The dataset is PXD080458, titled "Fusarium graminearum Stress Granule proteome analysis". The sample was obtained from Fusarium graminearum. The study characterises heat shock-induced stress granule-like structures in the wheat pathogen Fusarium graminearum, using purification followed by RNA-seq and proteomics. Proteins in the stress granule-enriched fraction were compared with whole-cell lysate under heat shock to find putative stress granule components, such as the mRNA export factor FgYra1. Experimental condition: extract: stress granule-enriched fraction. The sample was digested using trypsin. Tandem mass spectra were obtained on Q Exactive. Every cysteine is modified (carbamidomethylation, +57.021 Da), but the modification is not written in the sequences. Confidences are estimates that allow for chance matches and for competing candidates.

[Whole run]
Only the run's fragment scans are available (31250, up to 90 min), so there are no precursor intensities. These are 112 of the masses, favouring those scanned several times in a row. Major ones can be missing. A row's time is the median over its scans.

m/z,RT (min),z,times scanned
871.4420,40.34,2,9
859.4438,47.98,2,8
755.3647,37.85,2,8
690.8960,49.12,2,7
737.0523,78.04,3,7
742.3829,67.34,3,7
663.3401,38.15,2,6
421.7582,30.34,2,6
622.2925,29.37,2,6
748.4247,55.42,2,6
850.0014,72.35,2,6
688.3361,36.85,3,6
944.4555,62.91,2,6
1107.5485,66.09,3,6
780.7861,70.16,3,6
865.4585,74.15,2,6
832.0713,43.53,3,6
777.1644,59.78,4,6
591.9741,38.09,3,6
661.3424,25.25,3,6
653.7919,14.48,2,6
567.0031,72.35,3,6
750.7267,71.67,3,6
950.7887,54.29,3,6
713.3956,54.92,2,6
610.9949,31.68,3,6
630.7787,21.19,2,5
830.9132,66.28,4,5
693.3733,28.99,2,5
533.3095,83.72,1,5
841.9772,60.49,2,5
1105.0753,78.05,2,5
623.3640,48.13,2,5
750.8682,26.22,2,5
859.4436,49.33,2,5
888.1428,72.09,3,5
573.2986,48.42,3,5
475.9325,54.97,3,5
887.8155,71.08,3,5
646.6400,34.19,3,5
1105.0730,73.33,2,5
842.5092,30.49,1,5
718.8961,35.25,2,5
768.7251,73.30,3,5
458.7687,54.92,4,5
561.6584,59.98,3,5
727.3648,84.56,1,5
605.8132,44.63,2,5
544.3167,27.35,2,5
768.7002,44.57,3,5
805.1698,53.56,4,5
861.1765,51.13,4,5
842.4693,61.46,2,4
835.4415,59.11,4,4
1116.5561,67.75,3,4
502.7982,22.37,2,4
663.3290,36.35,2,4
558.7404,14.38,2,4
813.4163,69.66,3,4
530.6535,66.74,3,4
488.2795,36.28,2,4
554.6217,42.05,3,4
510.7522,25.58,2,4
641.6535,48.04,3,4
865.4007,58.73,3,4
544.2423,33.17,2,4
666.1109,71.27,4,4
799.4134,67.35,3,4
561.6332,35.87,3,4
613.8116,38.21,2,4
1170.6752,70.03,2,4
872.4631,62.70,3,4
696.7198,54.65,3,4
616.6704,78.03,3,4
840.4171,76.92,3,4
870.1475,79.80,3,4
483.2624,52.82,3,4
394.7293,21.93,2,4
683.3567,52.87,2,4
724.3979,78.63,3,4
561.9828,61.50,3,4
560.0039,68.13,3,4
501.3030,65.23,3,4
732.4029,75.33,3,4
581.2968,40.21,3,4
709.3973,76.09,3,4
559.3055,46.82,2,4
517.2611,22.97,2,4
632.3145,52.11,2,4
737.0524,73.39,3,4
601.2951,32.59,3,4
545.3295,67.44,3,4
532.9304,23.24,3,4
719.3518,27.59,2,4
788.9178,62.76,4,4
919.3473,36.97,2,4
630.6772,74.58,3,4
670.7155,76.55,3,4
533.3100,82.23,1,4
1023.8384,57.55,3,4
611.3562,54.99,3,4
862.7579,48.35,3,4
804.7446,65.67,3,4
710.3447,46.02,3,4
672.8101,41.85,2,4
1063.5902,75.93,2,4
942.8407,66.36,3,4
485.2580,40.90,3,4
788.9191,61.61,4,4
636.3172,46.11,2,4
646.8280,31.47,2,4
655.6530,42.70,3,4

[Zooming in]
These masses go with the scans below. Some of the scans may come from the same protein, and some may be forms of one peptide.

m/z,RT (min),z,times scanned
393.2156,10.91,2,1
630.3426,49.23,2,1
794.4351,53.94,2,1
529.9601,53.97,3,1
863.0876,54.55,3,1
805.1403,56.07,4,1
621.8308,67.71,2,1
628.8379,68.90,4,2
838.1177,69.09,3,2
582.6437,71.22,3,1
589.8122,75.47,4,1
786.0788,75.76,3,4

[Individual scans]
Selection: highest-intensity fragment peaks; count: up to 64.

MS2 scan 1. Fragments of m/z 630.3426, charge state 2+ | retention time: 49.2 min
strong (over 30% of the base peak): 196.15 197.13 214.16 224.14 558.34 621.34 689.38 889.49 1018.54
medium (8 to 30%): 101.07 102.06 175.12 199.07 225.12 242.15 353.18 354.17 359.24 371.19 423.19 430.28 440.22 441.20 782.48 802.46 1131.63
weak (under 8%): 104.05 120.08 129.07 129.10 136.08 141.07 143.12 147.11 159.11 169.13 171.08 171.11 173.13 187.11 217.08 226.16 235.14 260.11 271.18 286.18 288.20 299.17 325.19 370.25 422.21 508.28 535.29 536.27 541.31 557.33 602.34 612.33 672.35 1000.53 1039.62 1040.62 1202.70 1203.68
Identified fragments: y1 +R = 175.12; y2 +L = 288.20; y3 +A = 359.24; y4 +A = 430.28; y5 +Q = 558.34; y6 +M = 689.38; y7 +I = 802.46; y8 +S = 889.49; y9 +E = 1018.54; y10 +L = 1131.63; b2 +QL = 242.15; b3 +E = 371.19; y2-NH3 = 271.18; y5-NH3 = 541.31; y6-NH3 = 672.35; y9-H2O = 1000.53; b2-H2O = 224.14; b2-NH3 = 225.12; b3-H2O = 353.18; b3-NH3 = 354.17; b4-H2O = 440.22; b4-NH3 = 441.20; a1 = 101.07; a2 = 214.16; prec-H2O++ = 621.34; internal-ES-H2O = 199.07; internal-ES = 217.08; internal-MQ = 260.11; immonium E = 102.06; immonium M = 104.05
First choice: QLESIMQAALR - 0.99
From: Exoribonuclease phosphorolytic domain-containing protein (FUG_LOCUS257789, A0A2H3G415, Gibberella zeae)
Further peaks fit a co-eluting peptide: AGLGVSVVYGSLPKPAIEK (3+, m/z 629.03): b2 = 129.07; y1 = 147.11; b4 = 299.17; y5 = 557.33; y7 = 782.48; y10 = 1039.62

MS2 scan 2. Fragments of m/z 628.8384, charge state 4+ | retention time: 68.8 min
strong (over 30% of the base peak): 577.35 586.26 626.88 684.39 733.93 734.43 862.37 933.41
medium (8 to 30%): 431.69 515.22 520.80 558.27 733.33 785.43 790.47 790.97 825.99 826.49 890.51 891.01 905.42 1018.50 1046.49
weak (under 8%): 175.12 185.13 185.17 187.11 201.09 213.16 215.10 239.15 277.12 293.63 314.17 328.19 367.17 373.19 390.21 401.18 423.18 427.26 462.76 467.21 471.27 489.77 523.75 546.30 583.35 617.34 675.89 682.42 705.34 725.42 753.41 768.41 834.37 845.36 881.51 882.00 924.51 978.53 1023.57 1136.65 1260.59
Identified fragments: y1 +R = 175.12; y4 +GGT = 390.21; y6 +GV = 546.30; y7 +A = 617.34; y9 +PA = 785.43; y10++ +R = 471.27; y11++ +V = 520.80; y12++ +I = 577.35; y13++ +V = 626.88; y14++ +D = 684.39; y15++ +V = 733.93; y16++ +L = 790.47; y17++ +A = 825.99; y18++ +E = 890.51; b3 +RDE = 401.18; b4 +N = 515.22; b5 +A = 586.26; b5++ = 293.63; b6 +F = 733.33; b6++ = 367.17; b7 +E = 862.37; b7++ = 431.69; b8 +A = 933.41; b8++ = 467.21; b9 +L = 1046.49; b9++ = 523.75; b11 +VD = 1260.59; y9-NH3 = 768.41; y10-NH3 = 924.51; y10-NH3++ = 462.76; y11-NH3 = 1023.57; y12-NH3 = 1136.65; y14-NH3++ = 675.89; y15-NH3++ = 725.42; y18-H2O++ = 881.51; y18-NH3++ = 882.00; b7-NH3++ = 423.18; a3 = 373.19; a5 = 558.27; a6 = 705.34; a7 = 834.37; a8 = 905.42; a9 = 1018.50; internal-AL = 185.13; internal-LV-CO = 185.17; internal-VD-CO = 187.11; internal-EA = 201.09; internal-LV = 213.16; internal-VD = 215.10; internal-FE = 277.12; internal-EAL = 314.17; internal-LVD = 328.19; internal-LVDV = 427.26; y15++ isotope = 734.43; y16++ isotope = 790.97; y17++ isotope = 826.49; y18++ isotope = 891.01
First choice: RDENAFEALVDVIVRPAAGVGGTR - 0.99
From: Exoribonuclease phosphorolytic domain-containing protein (FUG_LOCUS257789, A0A2H3G415, Gibberella zeae)

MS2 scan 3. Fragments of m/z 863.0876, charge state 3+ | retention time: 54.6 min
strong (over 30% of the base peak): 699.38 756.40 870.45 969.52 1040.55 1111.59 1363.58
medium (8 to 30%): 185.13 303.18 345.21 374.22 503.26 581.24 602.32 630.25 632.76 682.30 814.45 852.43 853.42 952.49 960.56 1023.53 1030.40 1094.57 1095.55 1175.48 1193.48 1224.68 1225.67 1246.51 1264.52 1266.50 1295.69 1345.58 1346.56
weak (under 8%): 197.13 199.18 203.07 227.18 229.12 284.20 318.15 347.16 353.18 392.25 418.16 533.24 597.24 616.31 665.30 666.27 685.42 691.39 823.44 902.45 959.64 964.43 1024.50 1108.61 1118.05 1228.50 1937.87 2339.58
Identified fragments: y2 +QR = 303.18; y3 +A = 374.22; y4 +E = 503.26; y5 +V = 602.32; y6 +P = 699.38; y7 +G = 756.40; y8 +N = 870.45; y9 +V = 969.52; y10 +A = 1040.55; y11 +A = 1111.59; y12 +I = 1224.68; b2 +SD = 203.07; b5 +GSA = 418.16; b7 +TF = 666.27; b11 = 1030.40; b12 +Y = 1193.48; b13 +A = 1264.52; b14 +V = 1363.58; y8-H2O = 852.43; y8-NH3 = 853.42; y9-NH3 = 952.49; y10-NH3 = 1023.53; y11-NH3 = 1094.57; b13-H2O = 1246.51; b14-H2O = 1345.58; internal-IA = 185.13; internal-PV = 197.13; internal-VE = 229.12; internal-AVI = 284.20
First choice: SDGSATFSYGGYAVIAAVNGPVEAQR - 0.99
From: Exoribonuclease phosphorolytic domain-containing protein (FUG_LOCUS257789, A0A2H3G415, Gibberella zeae)

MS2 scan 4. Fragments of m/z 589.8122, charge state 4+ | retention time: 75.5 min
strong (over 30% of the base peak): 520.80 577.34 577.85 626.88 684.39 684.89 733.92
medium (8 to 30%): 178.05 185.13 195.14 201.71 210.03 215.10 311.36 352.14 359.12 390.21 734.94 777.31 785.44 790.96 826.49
Against scan 2, the neutral mass is about 156.10 Da lighter. Recurring here: that scan's y4, y9, y11++, y12++, y13++, y14++ and y15++. Moved by the same mass: that scan's b4 to 359.12 (b3 here), b8 to 777.31 (b7 here).
Identified fragments: y4 = 390.21; y9 = 785.44; y11++ +VR = 520.80; y12++ +I = 577.34; y13++ +V = 626.88; y14++ +D = 684.39; y15++ +V = 733.92; b3 +DEN = 359.12; b7 = 777.31; internal-VD = 215.10; y12++ isotope = 577.85; y14++ isotope = 684.89
First choice: DENAFEALVDVIVRPAAGVGGTR - 0.90
From: Exoribonuclease phosphorolytic domain-containing protein (FUG_LOCUS257789, A0A2H3G415, Gibberella zeae)

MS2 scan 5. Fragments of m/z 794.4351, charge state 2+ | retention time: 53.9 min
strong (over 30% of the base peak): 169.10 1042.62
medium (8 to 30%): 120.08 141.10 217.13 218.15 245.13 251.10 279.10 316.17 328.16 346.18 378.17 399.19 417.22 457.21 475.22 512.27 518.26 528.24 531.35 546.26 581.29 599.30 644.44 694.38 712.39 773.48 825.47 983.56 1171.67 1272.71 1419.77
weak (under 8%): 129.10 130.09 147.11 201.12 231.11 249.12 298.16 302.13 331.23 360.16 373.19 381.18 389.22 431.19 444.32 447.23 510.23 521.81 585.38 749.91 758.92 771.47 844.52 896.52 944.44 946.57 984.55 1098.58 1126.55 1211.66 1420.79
Identified fragments: y1 +K = 147.11; y2 +A = 218.15; y3 +L = 331.23; y4 +L = 444.32; y5 +S = 531.35; y6 +I = 644.44; y7 +E = 773.48; y8 +A = 844.52; y10 +PT = 1042.62; y10++ = 521.81; y11 +E = 1171.67; y12 +T = 1272.71; y13 +F = 1419.77; y14++ +P = 758.92; b2 +AP = 169.10; b3 +F = 316.17; b4 +T = 417.22; b5 +E = 546.26; b9 = 944.44; y1-H2O = 129.10; y1-NH3 = 130.09; y2-NH3 = 201.12; y14-H2O++ = 749.91; b3-H2O = 298.16; b5-H2O = 528.24; b11-H2O = 1126.55; a2 = 141.10; a4 = 389.22; a5 = 518.26; internal-PF-CO = 217.13; internal-FT-H2O = 231.11; internal-PF = 245.13; internal-FT = 249.12; internal-TAE = 302.13; internal-PFT-H2O = 328.16; internal-PFT = 346.18; internal-FTE-H2O = 360.16; internal-FTE = 378.17; internal-PFTE = 475.22; internal-PTAEI = 512.27; internal-PTAEIS = 599.30; immonium F = 120.08
First choice: APFTEPTAEISLLAK - 0.99
From: Exoribonuclease phosphorolytic domain-containing protein (FUG_LOCUS257789, A0A2H3G415, Gibberella zeae)

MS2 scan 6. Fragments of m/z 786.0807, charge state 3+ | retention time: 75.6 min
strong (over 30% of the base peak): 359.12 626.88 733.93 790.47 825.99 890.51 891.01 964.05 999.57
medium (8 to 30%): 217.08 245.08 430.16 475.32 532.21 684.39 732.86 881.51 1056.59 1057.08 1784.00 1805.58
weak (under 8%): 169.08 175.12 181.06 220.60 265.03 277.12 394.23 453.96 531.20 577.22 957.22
Same neutral mass as scan 4, in a different charge state and at about the same time. Recurring here: scan 4's b3, y13++, y14++ and y15++.
Identified fragments: y1 +R = 175.12; y13++ = 626.88; y14++ +D = 684.39; y15++ +V = 733.93; y16++ +L = 790.47; y17++ +A = 825.99; y18++ +E = 890.51; y19++ +F = 964.05; y20++ +A = 999.57; y21++ +N = 1056.59; b2 +DE = 245.08; b3 +N = 359.12; b4 +A = 430.16; b5 +F = 577.22; y18-H2O++ = 881.51; a2 = 217.08; internal-FE = 277.12; y18++ isotope = 891.01; y21++ isotope = 1057.08
First choice: DENAFEALVDVIVRPAAGVGGTR - 0.90
From: Exoribonuclease phosphorolytic domain-containing protein (FUG_LOCUS257789, A0A2H3G415, Gibberella zeae)

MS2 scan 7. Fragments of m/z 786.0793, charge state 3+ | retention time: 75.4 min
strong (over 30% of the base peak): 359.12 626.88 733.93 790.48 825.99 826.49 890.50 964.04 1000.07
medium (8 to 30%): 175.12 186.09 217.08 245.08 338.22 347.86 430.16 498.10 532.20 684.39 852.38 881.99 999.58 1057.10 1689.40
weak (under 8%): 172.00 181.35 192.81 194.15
The same neutral mass as scan 4, at another charge and at about the same time. The peaks in common include scan 4's b3, y13++, y14++ and y15++.
Identified fragments: y1 +R = 175.12; y13++ = 626.88; y14++ +D = 684.39; y15++ +V = 733.93; y16++ +L = 790.48; y17++ +A = 825.99; y18++ +E = 890.50; y19++ +F = 964.04; b2 +DE = 245.08; b3 +N = 359.12; b4 +A = 430.16; y18-NH3++ = 881.99; a2 = 217.08; internal-NA = 186.09; y17++ isotope = 826.49
First choice: DENAFEALVDVIVRPAAGVGGTR - 0.90
From: Exoribonuclease phosphorolytic domain-containing protein (FUG_LOCUS257789, A0A2H3G415, Gibberella zeae)

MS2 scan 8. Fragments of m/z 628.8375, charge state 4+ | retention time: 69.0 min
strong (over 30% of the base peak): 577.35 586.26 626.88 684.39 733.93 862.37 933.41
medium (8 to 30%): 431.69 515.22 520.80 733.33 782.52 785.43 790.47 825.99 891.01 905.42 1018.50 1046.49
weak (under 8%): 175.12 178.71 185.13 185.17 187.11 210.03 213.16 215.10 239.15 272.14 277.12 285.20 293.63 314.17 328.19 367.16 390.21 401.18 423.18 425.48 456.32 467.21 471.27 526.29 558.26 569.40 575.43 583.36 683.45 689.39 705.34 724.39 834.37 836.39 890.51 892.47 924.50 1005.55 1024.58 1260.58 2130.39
The same precursor as scan 2 and at about the same time. Shared peaks include scan 2's y11++, y12++, y13++, y14++, y15++, y16++, y17++ and y18++.
Identified fragments: y1 +R = 175.12; y4 +GGT = 390.21; y9 = 785.43; y10++ +R = 471.27; y11++ +V = 520.80; y12++ +I = 577.35; y13++ +V = 626.88; y14++ +D = 684.39; y15++ +V = 733.93; y16++ +L = 790.47; y17++ +A = 825.99; y18++ +E = 890.51; b2 +RD = 272.14; b3 +E = 401.18; b4 +N = 515.22; b5 +A = 586.26; b5++ = 293.63; b6 +F = 733.33; b6++ = 367.16; b7 +E = 862.37; b7++ = 431.69; b8 +A = 933.41; b8++ = 467.21; b9 +L = 1046.49; b11 +VD = 1260.58; y10-NH3 = 924.50; b7-NH3++ = 423.18; a5 = 558.26; a6 = 705.34; a7 = 834.37; a8 = 905.42; a9 = 1018.50; internal-AL = 185.13; internal-LV-CO = 185.17; internal-VD-CO = 187.11; internal-LV = 213.16; internal-VD = 215.10; internal-FE = 277.12; internal-EAL = 314.17; internal-LVD = 328.19
First choice: RDENAFEALVDVIVRPAAGVGGTR - 0.99
From: Exoribonuclease phosphorolytic domain-containing protein (FUG_LOCUS257789, A0A2H3G415, Gibberella zeae)

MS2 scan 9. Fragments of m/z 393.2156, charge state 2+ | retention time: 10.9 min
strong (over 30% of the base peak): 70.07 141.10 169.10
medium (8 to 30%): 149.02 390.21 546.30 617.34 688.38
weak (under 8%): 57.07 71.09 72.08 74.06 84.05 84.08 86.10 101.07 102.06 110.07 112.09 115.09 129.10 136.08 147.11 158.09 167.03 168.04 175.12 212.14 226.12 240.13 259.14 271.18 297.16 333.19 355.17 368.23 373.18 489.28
Against scan 2, the neutral mass is about 1726.91 Da lighter. The peaks in common include scan 2's y1, y4, y6 and y7.
Identified fragments: y1 +R = 175.12; y3 +GT = 333.19; y4 +G = 390.21; y5 +V = 489.28; y6 +G = 546.30; y7 +A = 617.34; y8 +A = 688.38; b2 +PA = 169.10; b3 +A = 240.13; b4 +G = 297.16; y1-NH3 = 158.09; y2-NH3 = 259.14; y4-NH3 = 373.18; a2 = 141.10; a3 = 212.14; immonium P = 70.07; immonium V = 72.08; immonium T = 74.06; immonium R-NH3 = 112.09
First choice: PAAGVGGTR - 0.99
From: Exoribonuclease phosphorolytic domain-containing protein (FUG_LOCUS257789, A0A2H3G415, Gibberella zeae)

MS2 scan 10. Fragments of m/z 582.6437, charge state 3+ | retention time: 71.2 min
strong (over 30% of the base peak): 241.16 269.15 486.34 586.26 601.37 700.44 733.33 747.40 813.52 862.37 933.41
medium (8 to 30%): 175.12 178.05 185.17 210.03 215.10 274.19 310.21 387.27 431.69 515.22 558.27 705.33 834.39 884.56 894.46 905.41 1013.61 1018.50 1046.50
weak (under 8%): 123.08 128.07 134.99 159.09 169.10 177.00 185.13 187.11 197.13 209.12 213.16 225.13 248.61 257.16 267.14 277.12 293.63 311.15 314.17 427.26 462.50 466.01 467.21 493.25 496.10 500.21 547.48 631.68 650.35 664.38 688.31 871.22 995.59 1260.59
Relative to scan 8, this peptide measures about 766.41 Da lighter. Recurring here: scan 8's b6, b7, b7++, b8, b8++, b9, b11 and y1.
Identified fragments: y1 +R = 175.12; y2 +V = 274.19; y3 +I = 387.27; y4 +V = 486.34; y5 +D = 601.37; y6 +V = 700.44; y7 +L = 813.52; y8 +A = 884.56; y9 +E = 1013.61; b4 = 515.22; b5 +A = 586.26; b5++ = 293.63; b6 +F = 733.33; b7 +E = 862.37; b7++ = 431.69; b8 +A = 933.41; b8++ = 467.21; b9 +L = 1046.50; b11 +VD = 1260.59; y2-NH3 = 257.16; y9-H2O = 995.59; y12-H2O++ = 664.38; a5 = 558.27; a6 = 705.33; a8 = 905.41; a9 = 1018.50; internal-AL = 185.13; internal-LV-CO = 185.17; internal-VD-CO = 187.11; internal-LV = 213.16; internal-VD = 215.10; internal-FE = 277.12; internal-EAL = 314.17
First choice: RDENAFEALVDVIVR - 0.99
From: Exoribonuclease phosphorolytic domain-containing protein (FUG_LOCUS257789, A0A2H3G415, Gibberella zeae)

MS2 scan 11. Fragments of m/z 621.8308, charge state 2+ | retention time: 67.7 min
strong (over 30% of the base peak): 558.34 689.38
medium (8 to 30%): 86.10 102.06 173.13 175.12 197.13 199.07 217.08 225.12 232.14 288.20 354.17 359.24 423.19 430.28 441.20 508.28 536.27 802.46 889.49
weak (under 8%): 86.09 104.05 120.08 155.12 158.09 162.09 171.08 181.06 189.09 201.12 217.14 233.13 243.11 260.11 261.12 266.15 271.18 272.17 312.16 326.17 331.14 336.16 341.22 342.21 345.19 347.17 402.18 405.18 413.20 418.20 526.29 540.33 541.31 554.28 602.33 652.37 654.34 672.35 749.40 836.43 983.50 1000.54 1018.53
Relative to scan 1, the neutral mass is about 17.02 Da lighter. Shared peaks include scan 1's y2, y3, y4, y5, y6, y7, y8 and y9. Shifted by that mass: that scan's b2 to 225.12, b3 to 354.17.
Identified fragments: y1 +R = 175.12; y2 +L = 288.20; y3 +A = 359.24; y4 +A = 430.28; y5 +Q = 558.34; y6 +M = 689.38; y6++ = 345.19; y7 +I = 802.46; y8 +S = 889.49; y9 +E = 1018.53; b2 +[Gln->pyro-Glu]-QL = 225.12; b3 +E = 354.17; b4 +S = 441.20; b5 +I = 554.28; y1-NH3 = 158.09; y2-NH3 = 271.18; y3-NH3 = 342.21; y5-NH3 = 541.31; y6-NH3 = 672.35; b3-H2O = 336.16; b4-H2O = 423.19; b5-H2O = 536.27; a2 = 197.13; a3 = 326.17; a4 = 413.20; a5 = 526.29; internal-SI-CO = 173.13; internal-ES-CO = 189.09; internal-ES-H2O = 199.07; internal-SI = 201.12; internal-ES = 217.08; internal-MQ = 260.11; internal-MQA = 331.14; internal-MQAA = 402.18; immonium L/I = 86.10; immonium E = 102.06; immonium M = 104.05
First choice: [Gln->pyro-Glu]-QLESIMQAALR - 0.99
From: Exoribonuclease phosphorolytic domain-containing protein (FUG_LOCUS257789, A0A2H3G415, Gibberella zeae)

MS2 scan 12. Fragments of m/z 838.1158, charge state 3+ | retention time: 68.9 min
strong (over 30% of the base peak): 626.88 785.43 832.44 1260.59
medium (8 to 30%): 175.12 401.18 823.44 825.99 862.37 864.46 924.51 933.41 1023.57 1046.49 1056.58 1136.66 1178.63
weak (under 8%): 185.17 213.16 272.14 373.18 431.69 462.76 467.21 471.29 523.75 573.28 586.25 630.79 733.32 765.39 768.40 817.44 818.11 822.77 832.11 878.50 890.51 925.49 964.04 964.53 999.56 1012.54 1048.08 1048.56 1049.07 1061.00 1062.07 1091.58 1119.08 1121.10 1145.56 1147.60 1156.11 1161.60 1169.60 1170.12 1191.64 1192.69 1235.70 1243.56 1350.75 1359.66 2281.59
Same neutral mass as scan 2, at another charge and at about the same time. The peaks in common include that scan's b9, b9++, b11, y1, y9, y13++, y17++ and y18++.
Identified fragments: y1 +R = 175.12; y9 = 785.43; y13++ = 626.88; y17++ = 825.99; y18++ +E = 890.51; y19++ +F = 964.04; y20++ +A = 999.56; y21++ +N = 1056.58; y22++ +E = 1121.10; y23++ +D = 1178.63; b2 +RD = 272.14; b3 +E = 401.18; b5 +NA = 586.25; b6 +F = 733.32; b7 +E = 862.37; b7++ = 431.69; b8 +A = 933.41; b8++ = 467.21; b9 +L = 1046.49; b9++ = 523.75; b10 +V = 1145.56; b10++ = 573.28; b11 +D = 1260.59; b11++ = 630.79; b12 +V = 1359.66; b15++ +IVR = 864.46; b19++ = 1012.54; b20++ +V = 1062.07; b22++ +GG = 1119.08; b23++ +T = 1169.60; y9-NH3 = 768.40; y10-NH3 = 924.51; y10-NH3++ = 462.76; y11-NH3 = 1023.57; y12-NH3 = 1136.66; y13-NH3 = 1235.70; y14-NH3 = 1350.75; y21-NH3++ = 1048.08; y23-NH3++ = 1170.12; b11-NH3 = 1243.56; a3 = 373.18; prec-H2O+++ = 832.11; prec-NH3+++ = 832.44; internal-LV-CO = 185.17; internal-LV = 213.16
First choice: RDENAFEALVDVIVRPAAGVGGTR - 0.99
From: Exoribonuclease phosphorolytic domain-containing protein (FUG_LOCUS257789, A0A2H3G415, Gibberella zeae)

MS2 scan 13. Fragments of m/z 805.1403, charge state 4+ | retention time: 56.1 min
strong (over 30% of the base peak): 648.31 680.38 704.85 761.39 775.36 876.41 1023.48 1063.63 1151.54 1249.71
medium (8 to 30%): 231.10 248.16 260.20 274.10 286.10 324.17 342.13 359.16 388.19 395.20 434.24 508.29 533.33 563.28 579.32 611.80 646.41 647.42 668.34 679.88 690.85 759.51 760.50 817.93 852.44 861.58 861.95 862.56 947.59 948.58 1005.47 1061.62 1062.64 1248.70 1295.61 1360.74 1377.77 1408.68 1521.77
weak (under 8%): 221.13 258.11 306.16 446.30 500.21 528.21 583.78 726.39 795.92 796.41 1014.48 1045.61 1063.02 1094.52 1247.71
Identified fragments: y2 +TK = 248.16; y3 +W = 434.24; y4 +E = 563.28; y6 +PD = 775.36; y6++ = 388.19; y7 +T = 876.41; y8 +F = 1023.48; y9 +A = 1094.52; y10 +G = 1151.54; b3 +SVH = 324.17; b4 +A = 395.20; b5 +L = 508.29; b6 +A = 579.32; b11++ = 583.78; b12 +E = 1295.61; b12++ = 648.31; b13 +L = 1408.68; b13++ = 704.85; b14 +L = 1521.77; b14++ = 761.39; b15++ +L = 817.93; y8-H2O = 1005.47; b3-H2O = 306.16; b16-H2O++ = 852.44; internal-EGA = 258.11; internal-SEG = 274.10; internal-PDE = 342.13; internal-PDEW = 528.21
First choice: SVHALAFTSHDELLLSESEGAFTPDEWTK - 0.99
From: Exoribonuclease phosphorolytic domain-containing protein (FUG_LOCUS257789, A0A2H3G415, Gibberella zeae)

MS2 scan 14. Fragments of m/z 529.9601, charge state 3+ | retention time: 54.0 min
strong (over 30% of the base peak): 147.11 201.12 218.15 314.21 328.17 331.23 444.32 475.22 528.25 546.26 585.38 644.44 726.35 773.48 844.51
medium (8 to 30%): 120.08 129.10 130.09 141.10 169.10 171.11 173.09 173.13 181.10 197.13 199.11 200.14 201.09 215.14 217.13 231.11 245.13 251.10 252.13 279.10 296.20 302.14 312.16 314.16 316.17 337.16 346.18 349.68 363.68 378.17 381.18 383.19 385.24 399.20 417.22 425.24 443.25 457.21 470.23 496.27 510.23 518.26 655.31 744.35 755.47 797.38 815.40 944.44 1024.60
Same neutral mass as scan 5, at another charge and at about the same time. Recurring here: that scan's b9, y1, y2, y3, y4, y6, y7 and y8.
Identified fragments: y1 +K = 147.11; y2 +A = 218.15; y3 +L = 331.23; y4 +L = 444.32; y6 +IS = 644.44; y7 +E = 773.48; y8 +A = 844.51; b2 +AP = 169.10; b3 +F = 316.17; b4 +T = 417.22; b5 +E = 546.26; b7 +PT = 744.35; b8 +A = 815.40; b9 +E = 944.44; y1-H2O = 129.10; y1-NH3 = 130.09; y2-H2O = 200.14; y2-NH3 = 201.12; y3-NH3 = 314.21; y7-H2O = 755.47; y10-H2O = 1024.60; b5-H2O = 528.25; b7-H2O = 726.35; b8-H2O = 797.38; a2 = 141.10; a5 = 518.26; internal-PT-CO = 171.11; internal-TA = 173.09; internal-PT-H2O = 181.10; internal-PT = 199.11; internal-AE = 201.09; internal-PF-CO = 217.13; internal-PF = 245.13; internal-TAE = 302.14; internal-PFT-H2O = 328.17; internal-PFT = 346.18; internal-FTE = 378.17; internal-SLLA = 385.24; internal-EISL = 443.25; internal-PFTE = 475.22; immonium F = 120.08
First choice: APFTEPTAEISLLAK - 0.90 / PAFTEPTAEISLLAK - 0.10
The order of two neighbouring residues is in doubt.
From: Exoribonuclease phosphorolytic domain-containing protein (FUG_LOCUS257789, A0A2H3G415, Gibberella zeae)

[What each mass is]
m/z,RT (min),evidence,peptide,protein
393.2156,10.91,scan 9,PAAGVGGTR,Exoribonuclease phosphorolytic domain-containing protein (A0A2H3G415)
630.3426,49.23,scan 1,QLESIMQAALR,Exoribonuclease phosphorolytic domain-containing protein (A0A2H3G415)
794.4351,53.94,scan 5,APFTEPTAEISLLAK,Exoribonuclease phosphorolytic domain-containing protein (A0A2H3G415)
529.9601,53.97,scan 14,APFTEPTAEISLLAK,Exoribonuclease phosphorolytic domain-containing protein (A0A2H3G415)
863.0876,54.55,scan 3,SDGSATFSYGGYAVIAAVNGPVEAQR,Exoribonuclease phosphorolytic domain-containing protein (A0A2H3G415)
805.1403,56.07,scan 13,SVHALAFTSHDELLLSESEGAFTPDEWTK,Exoribonuclease phosphorolytic domain-containing protein (A0A2H3G415)
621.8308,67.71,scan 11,[Gln->pyro-Glu]-QLESIMQAALR,Exoribonuclease phosphorolytic domain-containing protein (A0A2H3G415)
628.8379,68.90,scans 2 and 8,RDENAFEALVDVIVRPAAGVGGTR,Exoribonuclease phosphorolytic domain-containing protein (A0A2H3G415)
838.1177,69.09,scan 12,RDENAFEALVDVIVRPAAGVGGTR,Exoribonuclease phosphorolytic domain-containing protein (A0A2H3G415)
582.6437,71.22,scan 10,RDENAFEALVDVIVR,Exoribonuclease phosphorolytic domain-containing protein (A0A2H3G415)
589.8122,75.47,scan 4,DENAFEALVDVIVRPAAGVGGTR,Exoribonuclease phosphorolytic domain-containing protein (A0A2H3G415)
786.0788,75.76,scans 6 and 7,DENAFEALVDVIVRPAAGVGGTR,Exoribonuclease phosphorolytic domain-containing protein (A0A2H3G415)

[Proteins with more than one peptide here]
- Scans 1, 2, 3, 4, 5, 6, 7, 8, 9, 10, 11, 12, 13 and 14: 8 peptides of Exoribonuclease phosphorolytic domain-containing protein (FUG_LOCUS257789, A0A2H3G415, Gibberella zeae). These scans cover residues 2-66, 69-79 and 172-200 of its 250 residues.